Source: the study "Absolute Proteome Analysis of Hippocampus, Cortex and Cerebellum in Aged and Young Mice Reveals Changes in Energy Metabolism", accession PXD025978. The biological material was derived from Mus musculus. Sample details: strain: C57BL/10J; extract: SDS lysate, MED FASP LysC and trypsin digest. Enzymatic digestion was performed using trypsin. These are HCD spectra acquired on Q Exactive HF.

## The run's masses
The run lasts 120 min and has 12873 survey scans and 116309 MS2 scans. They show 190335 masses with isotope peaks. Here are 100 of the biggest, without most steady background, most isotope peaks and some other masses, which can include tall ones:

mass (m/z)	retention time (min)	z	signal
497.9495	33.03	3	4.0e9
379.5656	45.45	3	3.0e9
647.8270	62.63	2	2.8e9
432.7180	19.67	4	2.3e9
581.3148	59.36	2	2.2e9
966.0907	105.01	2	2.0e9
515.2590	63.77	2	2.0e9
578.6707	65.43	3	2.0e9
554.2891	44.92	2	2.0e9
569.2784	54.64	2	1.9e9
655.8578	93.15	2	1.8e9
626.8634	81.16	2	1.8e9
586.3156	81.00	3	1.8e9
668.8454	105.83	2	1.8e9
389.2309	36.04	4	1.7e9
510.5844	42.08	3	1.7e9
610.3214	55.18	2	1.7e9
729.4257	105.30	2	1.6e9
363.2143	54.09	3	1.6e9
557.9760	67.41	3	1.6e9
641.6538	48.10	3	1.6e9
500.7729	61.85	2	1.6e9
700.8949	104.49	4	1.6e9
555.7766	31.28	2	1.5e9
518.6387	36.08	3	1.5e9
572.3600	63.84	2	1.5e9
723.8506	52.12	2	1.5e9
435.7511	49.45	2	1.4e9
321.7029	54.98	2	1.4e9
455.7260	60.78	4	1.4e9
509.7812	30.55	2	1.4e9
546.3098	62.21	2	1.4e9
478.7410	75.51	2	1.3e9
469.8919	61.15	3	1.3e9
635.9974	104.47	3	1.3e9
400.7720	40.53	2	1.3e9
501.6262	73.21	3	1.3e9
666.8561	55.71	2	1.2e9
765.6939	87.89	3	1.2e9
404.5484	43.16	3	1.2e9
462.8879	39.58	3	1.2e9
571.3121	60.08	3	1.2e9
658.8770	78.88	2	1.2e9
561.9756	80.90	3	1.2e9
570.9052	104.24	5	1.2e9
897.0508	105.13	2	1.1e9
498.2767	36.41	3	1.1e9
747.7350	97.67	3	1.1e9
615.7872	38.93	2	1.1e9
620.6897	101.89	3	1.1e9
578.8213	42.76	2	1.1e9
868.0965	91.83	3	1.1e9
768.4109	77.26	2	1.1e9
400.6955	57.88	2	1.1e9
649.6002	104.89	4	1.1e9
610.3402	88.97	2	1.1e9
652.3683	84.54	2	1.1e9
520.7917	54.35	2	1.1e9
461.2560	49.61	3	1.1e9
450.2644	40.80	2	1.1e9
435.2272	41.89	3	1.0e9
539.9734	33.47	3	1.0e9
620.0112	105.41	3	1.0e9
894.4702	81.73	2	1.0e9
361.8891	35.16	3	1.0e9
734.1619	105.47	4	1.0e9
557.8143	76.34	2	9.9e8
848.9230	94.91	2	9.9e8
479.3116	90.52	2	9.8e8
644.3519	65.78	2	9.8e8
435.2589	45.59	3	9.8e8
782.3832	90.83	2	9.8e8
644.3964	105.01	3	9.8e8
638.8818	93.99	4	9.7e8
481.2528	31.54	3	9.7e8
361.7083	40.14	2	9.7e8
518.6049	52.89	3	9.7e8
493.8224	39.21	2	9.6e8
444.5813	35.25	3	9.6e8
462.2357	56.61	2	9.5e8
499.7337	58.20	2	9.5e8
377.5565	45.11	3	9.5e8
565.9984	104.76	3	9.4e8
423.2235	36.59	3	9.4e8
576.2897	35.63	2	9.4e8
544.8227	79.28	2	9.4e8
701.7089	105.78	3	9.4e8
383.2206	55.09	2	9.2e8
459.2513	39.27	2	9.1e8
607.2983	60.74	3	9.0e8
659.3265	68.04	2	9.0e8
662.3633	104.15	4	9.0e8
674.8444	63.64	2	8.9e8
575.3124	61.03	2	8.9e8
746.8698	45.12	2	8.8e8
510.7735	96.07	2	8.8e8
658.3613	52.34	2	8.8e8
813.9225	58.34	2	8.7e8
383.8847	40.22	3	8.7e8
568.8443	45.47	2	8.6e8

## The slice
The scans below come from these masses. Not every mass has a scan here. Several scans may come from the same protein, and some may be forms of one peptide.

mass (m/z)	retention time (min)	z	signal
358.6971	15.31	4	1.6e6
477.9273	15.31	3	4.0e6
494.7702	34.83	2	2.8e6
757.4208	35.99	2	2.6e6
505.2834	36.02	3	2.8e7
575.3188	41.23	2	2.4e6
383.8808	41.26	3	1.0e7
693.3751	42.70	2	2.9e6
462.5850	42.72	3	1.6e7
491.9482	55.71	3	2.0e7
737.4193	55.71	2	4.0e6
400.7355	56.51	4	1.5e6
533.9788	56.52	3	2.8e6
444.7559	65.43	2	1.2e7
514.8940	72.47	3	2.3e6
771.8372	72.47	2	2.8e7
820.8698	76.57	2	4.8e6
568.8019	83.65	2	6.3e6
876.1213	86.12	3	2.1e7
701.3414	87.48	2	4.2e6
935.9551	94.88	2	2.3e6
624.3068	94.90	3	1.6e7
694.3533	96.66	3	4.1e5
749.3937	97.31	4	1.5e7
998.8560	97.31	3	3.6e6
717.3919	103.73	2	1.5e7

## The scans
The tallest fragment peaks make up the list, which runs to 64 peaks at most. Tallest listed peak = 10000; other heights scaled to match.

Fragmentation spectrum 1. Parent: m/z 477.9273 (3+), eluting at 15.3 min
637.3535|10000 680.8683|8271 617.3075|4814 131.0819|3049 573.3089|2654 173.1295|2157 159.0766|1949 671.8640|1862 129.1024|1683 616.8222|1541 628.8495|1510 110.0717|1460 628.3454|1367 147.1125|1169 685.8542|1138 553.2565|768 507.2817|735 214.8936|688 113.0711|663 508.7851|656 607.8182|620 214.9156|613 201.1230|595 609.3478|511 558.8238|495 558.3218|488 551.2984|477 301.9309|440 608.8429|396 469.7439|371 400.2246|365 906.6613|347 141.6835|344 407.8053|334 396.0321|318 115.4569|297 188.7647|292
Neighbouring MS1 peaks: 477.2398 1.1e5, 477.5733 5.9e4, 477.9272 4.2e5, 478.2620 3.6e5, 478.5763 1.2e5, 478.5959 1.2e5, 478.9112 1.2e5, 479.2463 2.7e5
Identified fragments: 147.11 is y1, 131.08 is y2 2+, 508.79 is y8 2+, 558.32 is y9 2+, 608.84 is y10 2+, 637.35 is y11 2+, 680.87 is y12 2+, 159.08 is b2, 400.22 is b8 2+, 129.10 is y1-H2O, 628.35 is y11-H2O 2+, 671.86 is y12-H2O 2+, 173.13 is internal TV-CO, 201.12 is internal TV, 558.82 is y9 2+ iso1, 609.35 is y10 2+ iso1, 628.85 is y11-H2O 2+ iso1
Proposed sequence: ASGTVNIRTRDNK [99%]

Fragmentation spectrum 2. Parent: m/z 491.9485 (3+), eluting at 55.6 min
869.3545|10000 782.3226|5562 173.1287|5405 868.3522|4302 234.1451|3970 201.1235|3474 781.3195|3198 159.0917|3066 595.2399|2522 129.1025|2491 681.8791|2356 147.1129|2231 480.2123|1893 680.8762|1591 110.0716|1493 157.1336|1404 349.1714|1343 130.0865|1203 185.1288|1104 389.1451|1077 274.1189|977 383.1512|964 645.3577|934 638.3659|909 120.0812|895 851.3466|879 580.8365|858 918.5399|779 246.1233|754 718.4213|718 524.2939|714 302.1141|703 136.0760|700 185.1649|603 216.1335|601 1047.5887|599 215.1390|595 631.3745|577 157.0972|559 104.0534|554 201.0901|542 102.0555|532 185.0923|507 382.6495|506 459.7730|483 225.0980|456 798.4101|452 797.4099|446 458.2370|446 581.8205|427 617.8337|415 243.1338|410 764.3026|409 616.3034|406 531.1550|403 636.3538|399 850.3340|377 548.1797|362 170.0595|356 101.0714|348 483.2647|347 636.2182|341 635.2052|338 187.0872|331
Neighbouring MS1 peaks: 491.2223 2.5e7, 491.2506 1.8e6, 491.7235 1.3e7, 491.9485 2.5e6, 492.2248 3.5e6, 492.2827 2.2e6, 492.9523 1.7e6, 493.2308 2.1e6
Identified fragments: 147.11 is y1, 718.42 is y6, 918.54 is y8, 459.77 is y8 2+, 1047.59 is y9, 524.29 is y9 2+, 580.84 is y10 2+, 645.36 is y11 2+, 680.88 is y12 2+, 185.13 is b2, 129.10 is y1-H2O, 130.09 is y1-NH3, 636.35 is y11-H2O 2+, 157.13 is a2, 101.07 is Imm-Q, 102.06 is Imm-E
Proposed sequence: IAELESLTSRQVK [99%]
Another precursor seems to contribute: ISWDMDSK, 2+, precursor 491.22. Ions: 201.12 is b2, 234.15 is y2, 349.17 is y3, 480.21 is y4, 595.24 is y5, 781.32 is y6, 868.35 is y7

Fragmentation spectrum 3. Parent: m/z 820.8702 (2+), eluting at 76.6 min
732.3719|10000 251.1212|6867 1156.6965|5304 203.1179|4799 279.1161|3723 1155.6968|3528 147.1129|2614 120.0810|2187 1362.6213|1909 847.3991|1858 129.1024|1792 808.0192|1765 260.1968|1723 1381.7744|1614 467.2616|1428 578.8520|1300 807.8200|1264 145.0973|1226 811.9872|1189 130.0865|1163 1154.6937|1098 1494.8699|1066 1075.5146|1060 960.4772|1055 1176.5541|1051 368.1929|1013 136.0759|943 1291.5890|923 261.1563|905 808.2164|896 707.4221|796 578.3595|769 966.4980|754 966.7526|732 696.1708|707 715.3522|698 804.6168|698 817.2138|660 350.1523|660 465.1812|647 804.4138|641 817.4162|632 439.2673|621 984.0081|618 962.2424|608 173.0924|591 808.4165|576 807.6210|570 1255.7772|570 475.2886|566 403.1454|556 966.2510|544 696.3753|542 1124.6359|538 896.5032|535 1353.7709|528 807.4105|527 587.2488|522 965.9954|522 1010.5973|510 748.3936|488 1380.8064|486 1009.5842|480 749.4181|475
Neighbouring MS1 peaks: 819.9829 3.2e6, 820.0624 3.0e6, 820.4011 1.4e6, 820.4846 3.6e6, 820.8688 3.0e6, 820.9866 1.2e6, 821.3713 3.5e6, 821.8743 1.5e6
Identified fragments: 147.11 is y1, 261.16 is y2, 475.29 is y4, 732.37 is y7, 847.40 is y8, 960.48 is y9, 1075.51 is y10, 1176.55 is y11, 1291.59 is y12, 1362.62 is y13, 279.12 is b2, 350.15 is b3, 465.18 is b4, 129.10 is y1-H2O, 130.09 is y1-NH3, 715.35 is y7-NH3, 251.12 is a2, 403.15 is internal ADTD, 120.08 is Imm-F
Proposed sequence: FMADTDLDPGCTLNK [99%]

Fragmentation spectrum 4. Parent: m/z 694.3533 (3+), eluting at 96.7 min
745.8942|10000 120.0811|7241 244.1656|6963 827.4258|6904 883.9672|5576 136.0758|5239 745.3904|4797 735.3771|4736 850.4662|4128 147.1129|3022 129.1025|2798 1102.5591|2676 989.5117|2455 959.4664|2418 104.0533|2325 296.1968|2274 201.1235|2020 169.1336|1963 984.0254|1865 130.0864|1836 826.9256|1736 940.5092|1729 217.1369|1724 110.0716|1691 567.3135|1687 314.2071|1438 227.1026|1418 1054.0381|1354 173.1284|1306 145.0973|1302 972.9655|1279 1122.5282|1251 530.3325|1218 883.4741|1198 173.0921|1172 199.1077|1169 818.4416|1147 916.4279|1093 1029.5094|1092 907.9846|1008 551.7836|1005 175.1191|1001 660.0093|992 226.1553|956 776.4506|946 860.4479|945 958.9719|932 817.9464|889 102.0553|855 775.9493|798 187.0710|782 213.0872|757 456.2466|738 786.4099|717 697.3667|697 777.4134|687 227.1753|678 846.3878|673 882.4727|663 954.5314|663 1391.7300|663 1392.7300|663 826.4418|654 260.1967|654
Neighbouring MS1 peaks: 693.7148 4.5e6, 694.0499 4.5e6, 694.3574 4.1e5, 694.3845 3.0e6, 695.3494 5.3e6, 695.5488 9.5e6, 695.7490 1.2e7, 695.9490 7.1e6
Identified fragments: 147.11 is y1, 244.17 is y2, 456.25 is y4, 860.45 is y8, 817.95 is y14 2+, 882.47 is y15 2+, 187.07 is b2, 129.10 is y1-H2O, 130.09 is y1-NH3, 226.16 is y2-H2O, 786.41 is y7-NH3, 958.97 is b17-H2O 2+, 959.47 is b17-NH3 2+, 102.06 is Imm-E, 104.05 is Imm-M, 120.08 is Imm-F, 136.08 is Imm-Y, 818.44 is y14 2+ iso1
Proposed sequence: ADMETLQRIYGISFPDPK [90%]

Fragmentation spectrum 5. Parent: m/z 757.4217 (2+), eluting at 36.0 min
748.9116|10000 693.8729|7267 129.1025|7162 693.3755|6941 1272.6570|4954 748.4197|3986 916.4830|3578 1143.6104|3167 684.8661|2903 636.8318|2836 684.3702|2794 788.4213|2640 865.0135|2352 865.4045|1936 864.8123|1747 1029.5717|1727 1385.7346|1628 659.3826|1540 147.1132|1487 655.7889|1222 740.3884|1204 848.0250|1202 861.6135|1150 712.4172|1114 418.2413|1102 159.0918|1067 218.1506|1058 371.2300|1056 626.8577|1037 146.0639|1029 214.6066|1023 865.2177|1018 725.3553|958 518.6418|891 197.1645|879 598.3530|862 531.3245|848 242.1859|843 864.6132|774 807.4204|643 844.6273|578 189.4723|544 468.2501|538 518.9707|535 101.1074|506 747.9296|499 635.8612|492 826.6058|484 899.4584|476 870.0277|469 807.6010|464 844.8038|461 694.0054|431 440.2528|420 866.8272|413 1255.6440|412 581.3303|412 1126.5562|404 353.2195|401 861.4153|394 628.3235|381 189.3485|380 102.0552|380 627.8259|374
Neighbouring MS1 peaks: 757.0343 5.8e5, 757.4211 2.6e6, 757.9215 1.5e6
Identified fragments: 147.11 is y1, 418.24 is y3, 531.32 is y4, 659.38 is y5, 788.42 is y6, 916.48 is y7, 1029.57 is y8, 1143.61 is y9, 1272.66 is y10, 636.83 is y10 2+, 1385.73 is y11, 693.38 is y11 2+, 242.19 is b2, 371.23 is b3, 598.35 is b5, 626.86 is b10 2+, 684.37 is b11 2+, 129.10 is y1-H2O, 899.46 is y7-NH3, 1255.64 is y10-NH3, 627.83 is y10-H2O 2+, 628.32 is y10-NH3 2+, 684.87 is y11-NH3 2+, 353.22 is b3-H2O, 468.25 is b4-NH3, 581.33 is b5-NH3, 101.11 is a1, 748.42 is parent-H2O 2+, 748.91 is parent-NH3 2+, 102.06 is Imm-E, 693.87 is y11 2+ iso1
Proposed sequence: KIENLQEQLRDK [99%]

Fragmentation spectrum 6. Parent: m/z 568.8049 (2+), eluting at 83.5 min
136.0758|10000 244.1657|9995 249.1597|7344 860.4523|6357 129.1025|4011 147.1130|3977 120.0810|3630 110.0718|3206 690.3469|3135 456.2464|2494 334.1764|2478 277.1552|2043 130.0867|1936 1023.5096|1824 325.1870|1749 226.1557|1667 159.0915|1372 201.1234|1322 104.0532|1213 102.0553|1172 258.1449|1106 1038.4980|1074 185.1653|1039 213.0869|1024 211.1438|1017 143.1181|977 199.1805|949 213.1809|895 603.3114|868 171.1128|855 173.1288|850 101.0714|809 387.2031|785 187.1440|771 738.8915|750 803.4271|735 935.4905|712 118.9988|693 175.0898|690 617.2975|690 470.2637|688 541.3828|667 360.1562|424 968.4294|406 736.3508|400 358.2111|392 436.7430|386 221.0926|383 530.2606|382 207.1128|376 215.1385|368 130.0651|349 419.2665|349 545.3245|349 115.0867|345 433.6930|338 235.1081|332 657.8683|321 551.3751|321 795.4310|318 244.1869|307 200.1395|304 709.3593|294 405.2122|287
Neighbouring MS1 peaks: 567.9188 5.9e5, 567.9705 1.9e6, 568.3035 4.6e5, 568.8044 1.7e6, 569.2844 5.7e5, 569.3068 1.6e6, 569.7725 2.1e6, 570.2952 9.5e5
Compared with scan 4, the neutral mass is about 944.44 Da lighter. The peaks in common include that scan's y1, y2, y4 and y8.
Identified fragments: 147.11 is y1, 244.17 is y2, 456.25 is y4, 603.31 is y5, 690.35 is y6, 803.43 is y7, 860.45 is y8, 1023.51 is y9, 277.16 is b2, 334.18 is b3, 129.10 is y1-H2O, 130.09 is y1-NH3, 226.16 is y2-H2O, 249.16 is a2, 143.12 is internal GI-CO, 171.11 is internal GI, 173.13 is internal IS-CO, 201.12 is internal IS, 207.11 is internal SF-CO, 213.09 is internal PD, 221.09 is internal YG, 235.11 is internal SF, 258.14 is internal GIS, 360.16 is internal FPD, 405.21 is internal GISF, 120.08 is Imm-F, 136.08 is Imm-Y
Proposed sequence: IYGISFPDPK [99%]

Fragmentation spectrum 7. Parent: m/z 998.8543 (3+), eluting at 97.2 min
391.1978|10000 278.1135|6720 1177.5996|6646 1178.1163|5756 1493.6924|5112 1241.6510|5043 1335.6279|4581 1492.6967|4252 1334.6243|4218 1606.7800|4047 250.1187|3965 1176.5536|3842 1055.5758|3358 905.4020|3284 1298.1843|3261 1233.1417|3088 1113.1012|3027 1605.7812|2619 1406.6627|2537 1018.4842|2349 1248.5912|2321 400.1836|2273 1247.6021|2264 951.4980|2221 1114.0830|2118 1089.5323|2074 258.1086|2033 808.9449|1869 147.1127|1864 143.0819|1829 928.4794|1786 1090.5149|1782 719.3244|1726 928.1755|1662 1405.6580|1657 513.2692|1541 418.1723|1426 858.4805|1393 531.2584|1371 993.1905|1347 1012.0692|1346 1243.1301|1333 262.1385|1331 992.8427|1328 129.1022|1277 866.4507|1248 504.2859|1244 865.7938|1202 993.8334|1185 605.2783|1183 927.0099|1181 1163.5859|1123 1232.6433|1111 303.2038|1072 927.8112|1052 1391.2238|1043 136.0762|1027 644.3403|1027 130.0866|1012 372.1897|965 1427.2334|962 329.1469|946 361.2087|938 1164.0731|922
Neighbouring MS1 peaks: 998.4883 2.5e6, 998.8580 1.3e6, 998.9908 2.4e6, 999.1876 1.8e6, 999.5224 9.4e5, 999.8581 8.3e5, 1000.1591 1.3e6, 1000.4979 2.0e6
Identified fragments: 147.11 is y1, 303.20 is y3, 1163.59 is y11, 808.94 is y15 2+, 858.48 is y16 2+, 927.01 is y17 2+, 1012.07 is y19 2+, 1055.58 is y20 2+, 1113.10 is y21 2+, 1177.60 is y22 2+, 1241.65 is y23 2+, 1298.18 is y24 2+, 1391.22 is y26 2+, 927.81 is y26 3+, 143.08 is b2, 400.18 is b5, 513.27 is b6, 129.10 is y1-H2O, 130.09 is y1-NH3, 1232.64 is y23-H2O 2+, 1233.14 is y23-NH3 2+, 951.50 is b19-NH3 2+, 372.19 is a5, 992.84 is parent-H2O 3+, 993.19 is parent-NH3 3+, 258.11 is internal AGE, 329.15 is internal AAGE
Proposed sequence: AAAGELQEDSGLHVLARLSEIDVSTEGVK [99%]

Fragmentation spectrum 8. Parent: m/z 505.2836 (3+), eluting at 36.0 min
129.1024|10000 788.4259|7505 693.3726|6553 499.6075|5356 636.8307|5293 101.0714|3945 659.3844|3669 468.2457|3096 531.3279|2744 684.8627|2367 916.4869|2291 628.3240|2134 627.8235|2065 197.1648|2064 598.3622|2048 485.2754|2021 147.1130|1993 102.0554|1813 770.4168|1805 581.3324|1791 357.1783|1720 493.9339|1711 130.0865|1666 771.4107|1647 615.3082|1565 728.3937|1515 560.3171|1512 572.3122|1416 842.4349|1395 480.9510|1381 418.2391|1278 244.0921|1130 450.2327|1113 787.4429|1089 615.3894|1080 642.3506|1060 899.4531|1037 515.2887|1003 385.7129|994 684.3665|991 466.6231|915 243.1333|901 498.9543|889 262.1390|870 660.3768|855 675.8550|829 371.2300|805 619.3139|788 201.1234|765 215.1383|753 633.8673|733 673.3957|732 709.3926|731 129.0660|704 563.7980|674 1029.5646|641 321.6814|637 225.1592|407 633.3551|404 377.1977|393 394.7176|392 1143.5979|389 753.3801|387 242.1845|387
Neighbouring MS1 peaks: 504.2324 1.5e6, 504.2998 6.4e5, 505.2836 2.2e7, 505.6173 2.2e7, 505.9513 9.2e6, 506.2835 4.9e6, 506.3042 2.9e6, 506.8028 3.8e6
Same neutral mass as scan 5, at another charge and at about the same time. Recurring here: scan 5's y4, y5, y6, y7, y8, y9, y10 2+ and y11 2+.
Identified fragments: 147.11 is y1, 262.14 is y2, 418.24 is y3, 531.33 is y4, 659.38 is y5, 788.43 is y6, 394.72 is y6 2+, 916.49 is y7, 1029.56 is y8, 515.29 is y8 2+, 1143.60 is y9, 572.31 is y9 2+, 636.83 is y10 2+, 693.37 is y11 2+, 242.18 is b2, 371.23 is b3, 485.28 is b4, 598.36 is b5, 684.37 is b11 2+, 129.10 is y1-H2O, 130.09 is y1-NH3, 642.35 is y5-NH3, 321.68 is y5-NH3 2+, 770.42 is y6-H2O, 771.41 is y6-NH3, 385.71 is y6-H2O 2+, 899.45 is y7-NH3, 450.23 is y7-NH3 2+, 563.80 is y9-NH3 2+, 627.82 is y10-H2O 2+, 628.32 is y10-NH3 2+, 684.86 is y11-NH3 2+, 225.16 is b2-NH3, 468.25 is b4-NH3, 581.33 is b5-NH3, 709.39 is b6-NH3, 675.86 is b11-NH3 2+, 499.61 is parent-NH3 3+, 215.14 is internal IE-CO, 243.13 is internal IE, 244.09 is internal EN, 357.18 is internal IEN, 101.07 is Imm-Q, 102.06 is Imm-E
Proposed sequence: KIENLQEQLRDK [99%]
Another precursor seems to contribute: ERLESLNIQREK, 3+, precursor 505.62. Ions: 560.32 is y4, 615.31 is b5, 673.40 is y5, 728.39 is b6, 787.44 is y6, 842.43 is b7

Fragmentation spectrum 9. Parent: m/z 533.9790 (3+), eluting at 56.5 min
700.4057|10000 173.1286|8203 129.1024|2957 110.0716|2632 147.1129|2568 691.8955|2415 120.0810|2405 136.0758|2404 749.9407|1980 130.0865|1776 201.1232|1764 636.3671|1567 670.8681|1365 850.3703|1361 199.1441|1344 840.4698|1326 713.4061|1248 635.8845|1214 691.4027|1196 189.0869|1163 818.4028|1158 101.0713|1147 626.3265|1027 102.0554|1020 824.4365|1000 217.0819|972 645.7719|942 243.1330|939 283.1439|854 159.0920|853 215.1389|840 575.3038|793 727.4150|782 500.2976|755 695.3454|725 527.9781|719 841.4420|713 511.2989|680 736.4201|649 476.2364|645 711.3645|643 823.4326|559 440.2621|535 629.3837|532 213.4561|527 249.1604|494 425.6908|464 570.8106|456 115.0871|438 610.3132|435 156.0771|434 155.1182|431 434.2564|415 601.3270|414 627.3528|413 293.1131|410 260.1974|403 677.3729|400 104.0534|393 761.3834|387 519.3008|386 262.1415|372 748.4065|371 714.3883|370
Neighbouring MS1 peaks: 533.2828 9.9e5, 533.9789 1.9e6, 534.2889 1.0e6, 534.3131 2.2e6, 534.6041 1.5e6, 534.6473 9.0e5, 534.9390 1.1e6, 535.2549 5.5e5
Identified fragments: 147.11 is y1, 260.20 is y2, 635.88 is y10 2+, 700.41 is y11 2+, 749.94 is y12 2+, 500.30 is y12 3+, 201.12 is b2, 670.87 is b11 2+, 727.42 is b12 2+, 129.10 is y1-H2O, 130.09 is y1-NH3, 691.40 is y11-H2O 2+, 691.90 is y11-NH3 2+, 173.13 is a2, 527.98 is parent-H2O 3+, 101.07 is Imm-Q, 102.06 is Imm-E
Proposed sequence: TVEETVRRLQQLK [90%]
Another precursor seems to contribute: RSPVADSAGWVDVDK, 3+, precursor 534.60. Ions: 262.14 is y2, 440.26 is b4, 476.24 is y4, 511.30 is b5, 575.30 is y5, 626.33 is b6, 761.38 is y6, 818.40 is y7

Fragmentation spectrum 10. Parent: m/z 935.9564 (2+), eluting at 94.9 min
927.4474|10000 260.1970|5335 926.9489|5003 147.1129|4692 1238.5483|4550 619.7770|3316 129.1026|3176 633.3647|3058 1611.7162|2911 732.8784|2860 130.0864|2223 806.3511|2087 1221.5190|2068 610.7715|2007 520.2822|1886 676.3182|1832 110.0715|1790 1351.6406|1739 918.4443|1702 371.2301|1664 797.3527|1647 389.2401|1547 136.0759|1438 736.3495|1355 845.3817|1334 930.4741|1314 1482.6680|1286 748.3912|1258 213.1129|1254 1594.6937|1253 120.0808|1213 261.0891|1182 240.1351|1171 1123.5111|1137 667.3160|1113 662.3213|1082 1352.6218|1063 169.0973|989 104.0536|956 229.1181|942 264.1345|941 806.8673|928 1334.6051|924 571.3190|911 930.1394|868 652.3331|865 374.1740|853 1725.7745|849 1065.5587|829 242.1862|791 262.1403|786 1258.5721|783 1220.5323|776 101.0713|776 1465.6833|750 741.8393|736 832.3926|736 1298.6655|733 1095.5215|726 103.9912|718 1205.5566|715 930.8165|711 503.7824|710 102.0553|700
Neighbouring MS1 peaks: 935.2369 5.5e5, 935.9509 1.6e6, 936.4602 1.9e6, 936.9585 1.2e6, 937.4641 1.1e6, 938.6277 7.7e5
Identified fragments: 147.11 is y1, 260.20 is y2, 389.24 is y3, 520.28 is y4, 633.36 is y5, 748.39 is y6, 1065.56 is y9, 732.88 is y13 2+, 806.35 is b7, 1123.51 is b10, 1238.55 is b11, 619.78 is b11 2+, 1351.64 is b12, 676.32 is b12 2+, 1482.67 is b13, 741.84 is b13 2+, 1611.72 is b14, 129.10 is y1-H2O, 130.09 is y1-NH3, 242.19 is y2-H2O, 371.23 is y3-H2O, 1220.53 is b11-H2O, 1221.52 is b11-NH3, 610.77 is b11-H2O 2+, 1334.61 is b12-NH3, 667.32 is b12-H2O 2+, 1594.69 is b14-NH3, 797.35 is b14-H2O 2+, 101.07 is a1, 264.13 is a2, 1095.52 is a10, 926.95 is parent-H2O 2+, 927.45 is parent-NH3 2+, 229.12 is internal ID, 261.09 is internal ME, 374.17 is internal LME, 102.06 is Imm-E, 104.05 is Imm-M, 120.08 is Imm-F, 136.08 is Imm-Y
Proposed sequence: QYDAGRDGFIDLMELK [99%]

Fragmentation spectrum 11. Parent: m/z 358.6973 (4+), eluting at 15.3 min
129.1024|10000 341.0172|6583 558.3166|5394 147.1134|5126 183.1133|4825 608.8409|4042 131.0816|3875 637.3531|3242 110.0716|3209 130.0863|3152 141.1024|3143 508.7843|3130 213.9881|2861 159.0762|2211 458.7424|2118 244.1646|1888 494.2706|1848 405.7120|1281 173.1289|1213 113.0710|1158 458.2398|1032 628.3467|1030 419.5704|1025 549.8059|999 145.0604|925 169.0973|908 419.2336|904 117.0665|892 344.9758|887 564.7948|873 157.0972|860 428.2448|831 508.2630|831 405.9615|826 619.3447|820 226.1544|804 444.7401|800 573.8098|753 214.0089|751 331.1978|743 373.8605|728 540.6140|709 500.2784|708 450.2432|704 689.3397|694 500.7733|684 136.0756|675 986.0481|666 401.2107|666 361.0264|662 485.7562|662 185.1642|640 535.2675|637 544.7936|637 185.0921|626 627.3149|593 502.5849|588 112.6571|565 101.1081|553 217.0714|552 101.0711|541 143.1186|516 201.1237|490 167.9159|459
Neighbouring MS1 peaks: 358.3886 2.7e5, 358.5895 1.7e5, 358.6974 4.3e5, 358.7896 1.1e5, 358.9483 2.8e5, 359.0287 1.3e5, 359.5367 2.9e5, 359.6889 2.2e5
The same neutral mass as scan 1, in a different charge state and at about the same time. Shared peaks include scan 1's b2, y1, y2 2+, y8 2+, y9 2+, y10 2+ and y11 2+.
Identified fragments: 147.11 is y1, 131.08 is y2 2+, 508.78 is y8 2+, 558.32 is y9 2+, 608.84 is y10 2+, 637.35 is y11 2+, 159.08 is b2, 129.10 is y1-H2O, 130.09 is y1-NH3, 549.81 is y9-NH3 2+, 628.35 is y11-H2O 2+, 101.11 is Imm-K
Proposed sequence: ASGTVNIRTRDNK [99%]

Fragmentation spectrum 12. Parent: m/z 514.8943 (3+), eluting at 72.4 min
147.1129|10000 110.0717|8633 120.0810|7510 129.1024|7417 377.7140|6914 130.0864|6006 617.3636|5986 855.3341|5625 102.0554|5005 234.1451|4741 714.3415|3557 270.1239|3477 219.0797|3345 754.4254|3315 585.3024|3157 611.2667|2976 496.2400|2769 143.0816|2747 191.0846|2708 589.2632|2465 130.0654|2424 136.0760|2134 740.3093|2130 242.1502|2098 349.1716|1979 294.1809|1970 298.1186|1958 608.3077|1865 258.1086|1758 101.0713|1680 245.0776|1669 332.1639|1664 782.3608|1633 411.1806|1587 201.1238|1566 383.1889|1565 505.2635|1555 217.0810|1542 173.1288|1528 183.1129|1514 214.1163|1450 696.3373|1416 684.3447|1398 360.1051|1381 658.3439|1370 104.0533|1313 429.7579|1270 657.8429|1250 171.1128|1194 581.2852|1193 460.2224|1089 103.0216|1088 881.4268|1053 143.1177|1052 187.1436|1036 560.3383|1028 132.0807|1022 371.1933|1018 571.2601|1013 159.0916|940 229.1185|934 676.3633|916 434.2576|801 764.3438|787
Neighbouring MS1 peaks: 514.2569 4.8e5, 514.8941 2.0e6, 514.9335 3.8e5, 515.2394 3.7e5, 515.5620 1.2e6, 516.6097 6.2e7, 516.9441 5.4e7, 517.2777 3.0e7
Identified fragments: 147.11 is y1, 234.15 is y2, 349.17 is y3, 496.24 is y4, 611.27 is y5, 740.31 is y6, 855.33 is y7, 219.08 is b2, 332.16 is b3, 460.22 is b4, 589.26 is b5, 129.10 is y1-H2O, 130.09 is y1-NH3, 571.26 is b5-H2O, 191.08 is a2, 360.11 is internal DED, 371.19 is internal IQE, 101.07 is Imm-Q, 102.06 is Imm-E, 104.05 is Imm-M, 120.08 is Imm-F
Proposed sequence: SMIQEVDEDFDSK [99%]

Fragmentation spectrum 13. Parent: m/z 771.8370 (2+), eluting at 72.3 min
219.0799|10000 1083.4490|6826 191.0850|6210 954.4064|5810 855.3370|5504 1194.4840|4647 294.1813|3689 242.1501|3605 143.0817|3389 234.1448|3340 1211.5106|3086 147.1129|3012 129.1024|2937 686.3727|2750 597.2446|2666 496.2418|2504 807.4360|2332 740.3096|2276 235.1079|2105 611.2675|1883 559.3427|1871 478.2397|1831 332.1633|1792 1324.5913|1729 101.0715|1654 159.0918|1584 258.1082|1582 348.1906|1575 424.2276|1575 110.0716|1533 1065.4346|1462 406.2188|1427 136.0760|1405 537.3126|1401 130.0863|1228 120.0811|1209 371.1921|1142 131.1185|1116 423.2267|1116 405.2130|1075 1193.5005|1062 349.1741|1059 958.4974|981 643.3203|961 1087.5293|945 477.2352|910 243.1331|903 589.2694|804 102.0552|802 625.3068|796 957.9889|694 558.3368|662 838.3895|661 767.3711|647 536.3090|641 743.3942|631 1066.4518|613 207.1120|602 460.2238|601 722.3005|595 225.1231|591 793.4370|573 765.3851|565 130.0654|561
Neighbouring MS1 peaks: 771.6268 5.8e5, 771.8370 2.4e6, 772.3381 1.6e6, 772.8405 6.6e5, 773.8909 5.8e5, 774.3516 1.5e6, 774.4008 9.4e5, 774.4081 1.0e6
The same neutral mass as scan 12, at another charge and at about the same time. Recurring here: that scan's b5, y1, y2, y3, y4, y5, y6 and y7.
Identified fragments: 147.11 is y1, 234.14 is y2, 349.17 is y3, 496.24 is y4, 611.27 is y5, 740.31 is y6, 855.34 is y7, 954.41 is y8, 1083.45 is y9, 1211.51 is y10, 1324.59 is y11, 219.08 is b2, 332.16 is b3, 460.22 is b4, 589.27 is b5, 129.10 is y1-H2O, 130.09 is y1-NH3, 722.30 is y6-H2O, 1065.43 is y9-H2O, 1193.50 is y10-H2O, 191.09 is a2, 242.15 is internal IQ, 258.11 is internal QE, 371.19 is internal IQE, 101.07 is Imm-Q, 102.06 is Imm-E, 120.08 is Imm-F
Proposed sequence: SMIQEVDEDFDSK [99%]

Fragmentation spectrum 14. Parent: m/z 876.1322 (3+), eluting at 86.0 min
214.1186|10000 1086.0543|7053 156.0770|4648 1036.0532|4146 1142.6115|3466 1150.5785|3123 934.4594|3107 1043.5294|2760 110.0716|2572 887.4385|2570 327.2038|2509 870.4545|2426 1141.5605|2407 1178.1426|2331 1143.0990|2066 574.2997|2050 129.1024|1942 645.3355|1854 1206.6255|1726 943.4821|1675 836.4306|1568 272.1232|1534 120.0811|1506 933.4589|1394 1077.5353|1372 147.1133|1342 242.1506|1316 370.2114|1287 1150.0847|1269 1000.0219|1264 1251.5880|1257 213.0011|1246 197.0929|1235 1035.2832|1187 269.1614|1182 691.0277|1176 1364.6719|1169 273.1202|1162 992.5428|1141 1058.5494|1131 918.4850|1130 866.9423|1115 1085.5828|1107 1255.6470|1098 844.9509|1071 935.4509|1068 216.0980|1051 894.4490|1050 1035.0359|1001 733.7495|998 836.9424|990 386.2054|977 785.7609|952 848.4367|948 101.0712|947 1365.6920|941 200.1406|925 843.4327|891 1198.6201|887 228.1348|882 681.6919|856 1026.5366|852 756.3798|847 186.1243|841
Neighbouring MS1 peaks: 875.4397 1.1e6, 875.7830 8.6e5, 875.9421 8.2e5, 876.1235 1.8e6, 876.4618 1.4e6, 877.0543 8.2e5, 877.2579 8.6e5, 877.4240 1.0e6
Identified fragments: none
Proposed sequence: no confident match

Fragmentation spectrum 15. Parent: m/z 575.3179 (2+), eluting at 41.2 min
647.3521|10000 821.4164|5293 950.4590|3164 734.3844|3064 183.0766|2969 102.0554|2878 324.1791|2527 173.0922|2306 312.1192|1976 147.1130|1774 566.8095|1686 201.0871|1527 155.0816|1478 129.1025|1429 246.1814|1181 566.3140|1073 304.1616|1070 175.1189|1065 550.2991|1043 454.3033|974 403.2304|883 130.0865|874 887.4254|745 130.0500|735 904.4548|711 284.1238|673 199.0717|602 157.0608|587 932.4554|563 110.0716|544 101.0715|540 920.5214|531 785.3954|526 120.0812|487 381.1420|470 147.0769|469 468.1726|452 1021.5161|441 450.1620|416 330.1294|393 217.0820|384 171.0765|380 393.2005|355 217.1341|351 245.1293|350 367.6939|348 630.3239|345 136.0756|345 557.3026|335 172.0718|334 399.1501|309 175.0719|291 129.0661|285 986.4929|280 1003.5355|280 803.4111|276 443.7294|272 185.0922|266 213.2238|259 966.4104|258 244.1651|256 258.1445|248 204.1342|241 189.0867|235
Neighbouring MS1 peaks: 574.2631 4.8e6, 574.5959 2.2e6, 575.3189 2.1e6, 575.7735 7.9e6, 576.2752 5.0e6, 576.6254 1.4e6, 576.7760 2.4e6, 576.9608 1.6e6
Identified fragments: 147.11 is y1, 246.18 is y2, 920.52 is y7, 904.45 is b7, 129.10 is y1-H2O, 130.09 is y1-NH3, 887.43 is b7-NH3, 443.73 is b7-H2O 2+, 986.49 is b8-NH3, 101.07 is a1, 566.31 is parent-H2O 2+, 566.81 is parent-NH3 2+, 102.06 is Imm-E, 120.08 is Imm-F
Proposed sequence: QTFERLEVK [90%]

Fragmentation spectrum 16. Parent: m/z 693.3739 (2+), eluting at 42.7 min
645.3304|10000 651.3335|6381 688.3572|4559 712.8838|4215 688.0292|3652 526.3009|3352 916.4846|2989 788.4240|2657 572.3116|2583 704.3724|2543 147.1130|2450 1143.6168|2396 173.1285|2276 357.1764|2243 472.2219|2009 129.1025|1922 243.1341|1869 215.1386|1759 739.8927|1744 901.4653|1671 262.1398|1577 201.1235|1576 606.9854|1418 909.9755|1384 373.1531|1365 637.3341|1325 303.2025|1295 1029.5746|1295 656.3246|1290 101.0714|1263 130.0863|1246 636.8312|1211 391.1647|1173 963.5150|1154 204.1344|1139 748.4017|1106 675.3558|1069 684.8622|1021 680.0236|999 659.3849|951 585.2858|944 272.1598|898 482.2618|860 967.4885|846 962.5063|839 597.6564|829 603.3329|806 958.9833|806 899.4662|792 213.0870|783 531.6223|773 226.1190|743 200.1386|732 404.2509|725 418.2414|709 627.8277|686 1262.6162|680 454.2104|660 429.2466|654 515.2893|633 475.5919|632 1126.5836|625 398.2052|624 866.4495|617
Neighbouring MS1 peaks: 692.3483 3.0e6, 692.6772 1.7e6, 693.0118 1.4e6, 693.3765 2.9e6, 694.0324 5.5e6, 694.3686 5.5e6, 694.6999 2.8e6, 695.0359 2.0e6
Against scan 5, the neutral mass is about 128.10 Da lighter. Recurring here: scan 5's y1, y3, y5, y6, y7, y8, y9 and y10 2+. Shifted by that mass: that scan's b3 to 243.13 (b2 here).
Identified fragments: 147.11 is y1, 262.14 is y2, 418.24 is y3, 659.38 is y5, 788.42 is y6, 916.48 is y7, 1029.57 is y8, 515.29 is y8 2+, 1143.62 is y9, 572.31 is y9 2+, 636.83 is y10 2+, 243.13 is b2, 357.18 is b3, 129.10 is y1-H2O, 130.09 is y1-NH3, 899.47 is y7-NH3, 1126.58 is y9-NH3, 627.83 is y10-H2O 2+, 215.14 is a2, 684.86 is parent-NH3 2+, 101.07 is Imm-Q, 637.33 is y10 2+ iso1
Proposed sequence: IENLQEQLRDK [99%]

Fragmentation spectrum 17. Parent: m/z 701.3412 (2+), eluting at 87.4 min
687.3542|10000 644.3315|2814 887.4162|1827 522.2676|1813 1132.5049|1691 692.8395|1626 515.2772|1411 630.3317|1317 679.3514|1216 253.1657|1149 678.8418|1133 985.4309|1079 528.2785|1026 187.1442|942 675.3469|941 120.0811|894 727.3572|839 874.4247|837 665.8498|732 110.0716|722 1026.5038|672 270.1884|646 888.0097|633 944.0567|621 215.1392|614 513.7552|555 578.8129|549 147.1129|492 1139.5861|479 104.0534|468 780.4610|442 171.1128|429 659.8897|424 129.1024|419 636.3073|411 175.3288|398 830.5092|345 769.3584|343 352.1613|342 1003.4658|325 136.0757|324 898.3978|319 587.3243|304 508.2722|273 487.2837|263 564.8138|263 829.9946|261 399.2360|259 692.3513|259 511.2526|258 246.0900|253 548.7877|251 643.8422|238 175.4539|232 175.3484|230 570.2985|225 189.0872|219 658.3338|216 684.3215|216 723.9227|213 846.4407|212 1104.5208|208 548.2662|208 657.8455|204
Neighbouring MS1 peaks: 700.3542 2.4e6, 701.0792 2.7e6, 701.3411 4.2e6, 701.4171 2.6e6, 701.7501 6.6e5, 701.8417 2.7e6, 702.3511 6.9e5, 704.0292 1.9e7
Identified fragments: 147.11 is y1, 769.36 is y6, 898.40 is y7, 985.43 is y8, 1132.50 is y9, 171.11 is b2, 129.10 is y1-H2O, 399.24 is b4-H2O, 104.05 is Imm-M, 120.08 is Imm-F
Proposed sequence: LGVFSEMETNFK [99%]

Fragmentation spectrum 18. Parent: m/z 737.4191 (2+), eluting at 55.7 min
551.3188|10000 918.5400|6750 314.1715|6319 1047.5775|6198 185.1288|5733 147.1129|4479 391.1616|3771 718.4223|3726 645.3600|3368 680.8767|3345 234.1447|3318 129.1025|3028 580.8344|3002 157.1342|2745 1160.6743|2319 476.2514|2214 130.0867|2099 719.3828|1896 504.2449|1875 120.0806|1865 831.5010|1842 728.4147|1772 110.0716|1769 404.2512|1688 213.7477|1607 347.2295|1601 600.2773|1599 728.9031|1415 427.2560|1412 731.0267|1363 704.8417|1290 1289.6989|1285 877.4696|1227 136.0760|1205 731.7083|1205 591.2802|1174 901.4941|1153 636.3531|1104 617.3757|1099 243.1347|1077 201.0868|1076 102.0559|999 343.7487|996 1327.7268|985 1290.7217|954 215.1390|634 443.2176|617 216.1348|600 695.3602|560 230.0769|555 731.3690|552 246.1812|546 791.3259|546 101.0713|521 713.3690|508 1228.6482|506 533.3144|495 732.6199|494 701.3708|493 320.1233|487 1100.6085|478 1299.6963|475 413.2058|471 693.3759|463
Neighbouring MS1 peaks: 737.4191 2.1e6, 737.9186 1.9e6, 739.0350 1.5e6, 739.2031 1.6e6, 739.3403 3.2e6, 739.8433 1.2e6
The same neutral mass as scan 2, in a different charge state and at about the same time. The peaks in common include that scan's b2, y1, y6, y8, y9, y10 2+, y11 2+ and y12 2+.
Identified fragments: 147.11 is y1, 246.18 is y2, 617.38 is y5, 718.42 is y6, 831.50 is y7, 918.54 is y8, 1047.58 is y9, 1160.67 is y10, 580.83 is y10 2+, 1289.70 is y11, 645.36 is y11 2+, 680.88 is y12 2+, 185.13 is b2, 314.17 is b3, 427.26 is b4, 1100.61 is b10, 1228.65 is b11, 1327.73 is b12, 129.10 is y1-H2O, 130.09 is y1-NH3, 636.35 is y11-H2O 2+, 157.13 is a2, 728.41 is parent-H2O 2+, 728.90 is parent-NH3 2+, 201.09 is internal AE, 215.14 is internal LT, 243.13 is internal EL, 443.22 is internal AELE, 101.07 is Imm-Q, 102.06 is Imm-E
Proposed sequence: IAELESLTSRQVK [99%]

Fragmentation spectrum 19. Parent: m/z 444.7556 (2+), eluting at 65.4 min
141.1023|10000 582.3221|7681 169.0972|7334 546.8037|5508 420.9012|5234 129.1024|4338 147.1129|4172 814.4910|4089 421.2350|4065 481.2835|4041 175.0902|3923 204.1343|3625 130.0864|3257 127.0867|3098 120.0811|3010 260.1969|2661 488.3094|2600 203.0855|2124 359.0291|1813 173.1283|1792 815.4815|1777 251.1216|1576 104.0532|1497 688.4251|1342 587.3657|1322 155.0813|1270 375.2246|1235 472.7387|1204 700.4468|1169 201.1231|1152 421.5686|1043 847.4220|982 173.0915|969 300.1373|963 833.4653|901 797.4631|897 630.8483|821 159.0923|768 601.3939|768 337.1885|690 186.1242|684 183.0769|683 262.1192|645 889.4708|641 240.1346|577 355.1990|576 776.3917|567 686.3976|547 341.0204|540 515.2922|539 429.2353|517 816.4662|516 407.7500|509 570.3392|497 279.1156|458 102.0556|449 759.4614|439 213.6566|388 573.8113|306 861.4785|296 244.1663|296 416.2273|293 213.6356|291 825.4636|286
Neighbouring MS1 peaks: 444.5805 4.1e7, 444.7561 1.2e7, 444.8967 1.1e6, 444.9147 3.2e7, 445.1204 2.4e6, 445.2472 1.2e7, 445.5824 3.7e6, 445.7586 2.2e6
Identified fragments: 147.11 is y1, 260.20 is y2, 375.22 is y3, 488.31 is y4, 601.39 is y5, 688.43 is y6, 759.46 is y7, 129.10 is y1-H2O, 130.09 is y1-NH3, 183.08 is b2-H2O, 102.06 is a1, 173.09 is a2
Proposed sequence: EASLLDIK [99%]
Another precursor seems to contribute: APAMFNIRNIGK, 3+, precursor 444.58. Ions: 169.10 is b2, 204.13 is y2, 240.13 is b3, 587.37 is y5, 700.45 is y6, 814.49 is y7

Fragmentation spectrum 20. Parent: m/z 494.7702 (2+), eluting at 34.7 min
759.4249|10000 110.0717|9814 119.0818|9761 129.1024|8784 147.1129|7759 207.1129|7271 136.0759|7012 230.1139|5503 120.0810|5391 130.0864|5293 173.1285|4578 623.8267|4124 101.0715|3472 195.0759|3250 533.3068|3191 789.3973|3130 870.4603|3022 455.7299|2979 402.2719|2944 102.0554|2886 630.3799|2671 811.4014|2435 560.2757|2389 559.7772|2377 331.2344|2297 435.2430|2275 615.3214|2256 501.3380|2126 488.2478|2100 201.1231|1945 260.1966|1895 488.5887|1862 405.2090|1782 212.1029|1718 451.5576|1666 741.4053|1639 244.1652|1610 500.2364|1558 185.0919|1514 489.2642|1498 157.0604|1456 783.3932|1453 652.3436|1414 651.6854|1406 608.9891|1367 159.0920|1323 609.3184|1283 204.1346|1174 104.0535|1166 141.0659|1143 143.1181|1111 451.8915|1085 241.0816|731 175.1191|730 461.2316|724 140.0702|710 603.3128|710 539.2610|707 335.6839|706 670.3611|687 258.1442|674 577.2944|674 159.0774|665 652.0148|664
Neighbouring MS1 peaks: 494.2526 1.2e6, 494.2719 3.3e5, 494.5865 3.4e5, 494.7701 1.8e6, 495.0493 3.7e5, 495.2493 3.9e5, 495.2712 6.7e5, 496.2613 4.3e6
Identified fragments: 147.11 is y1, 260.20 is y2, 331.23 is y3, 402.27 is y4, 501.34 is y5, 630.38 is y6, 759.42 is y7, 230.11 is b2, 129.10 is y1-H2O, 130.09 is y1-NH3, 870.46 is y8-NH3, 435.24 is y8-H2O 2+, 212.10 is b2-H2O, 101.07 is Imm-Q, 102.06 is Imm-E
Proposed sequence: TQEEVAALK [99%]

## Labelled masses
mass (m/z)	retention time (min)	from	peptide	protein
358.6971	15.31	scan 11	ASGTVNIRTRDNK	Tars1
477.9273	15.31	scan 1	ASGTVNIRTRDNK	Tars1
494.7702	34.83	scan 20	TQEEVAALK	Erc1
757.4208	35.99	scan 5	KIENLQEQLRDK	Erc1 (or a close relative)
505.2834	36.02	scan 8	KIENLQEQLRDK	Erc1 (or a close relative)
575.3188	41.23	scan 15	QTFERLEVK	Tars1
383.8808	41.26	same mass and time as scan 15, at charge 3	QTFERLEVK	Tars1
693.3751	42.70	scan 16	IENLQEQLRDK	Erc1 (or a close relative)
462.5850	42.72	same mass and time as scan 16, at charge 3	IENLQEQLRDK	Erc1 (or a close relative)
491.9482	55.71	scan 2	IAELESLTSRQVK	Erc1
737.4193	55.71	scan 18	IAELESLTSRQVK	Erc1
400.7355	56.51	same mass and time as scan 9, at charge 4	TVEETVRRLQQLK	Tars1
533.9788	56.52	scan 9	TVEETVRRLQQLK	Tars1
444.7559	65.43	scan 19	EASLLDIK	Erc1
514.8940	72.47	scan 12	SMIQEVDEDFDSK	Efhd2
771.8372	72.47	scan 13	SMIQEVDEDFDSK	Efhd2
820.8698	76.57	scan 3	FMADTDLDPGCTLNK	Tars1
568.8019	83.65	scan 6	IYGISFPDPK	Tars1
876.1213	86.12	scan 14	unknown	-
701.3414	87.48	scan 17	LGVFSEMETNFK	Fibp
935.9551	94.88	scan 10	QYDAGRDGFIDLMELK	Efhd2
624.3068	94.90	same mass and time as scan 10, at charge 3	QYDAGRDGFIDLMELK	Efhd2
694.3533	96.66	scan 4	ADMETLQRIYGISFPDPK	Tars1
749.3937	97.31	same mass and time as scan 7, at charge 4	AAAGELQEDSGLHVLARLSEIDVSTEGVK	a variant or close relative of Efhd2
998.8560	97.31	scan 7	AAAGELQEDSGLHVLARLSEIDVSTEGVK	a variant or close relative of Efhd2
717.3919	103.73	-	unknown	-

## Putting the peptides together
- Scans 1, 3, 4, 6, 9, 11 and 15: 6 peptides of Threonine--tRNA ligase 1, cytoplasmic (Tars1, Q9D0R2). These scans cover residues 213-221, 288-305, 645-659, 681-693 and 699-711 of its 722 residues.
- Scans 2, 5, 8, 16, 18, 19 and 20: 5 peptides of ELKS/Rab6-interacting/CAST family member 1 (Erc1, Q99MI1). These scans cover residues 579-590, 672-679, 779-791 and 958-966 of its 1120 residues. 2 of the peptides could also come from a close relative.
- Scans 7, 10, 12 and 13: 3 peptides of EF-hand domain-containing protein D2 (Efhd2, Q9D8Y0) or of its close relatives.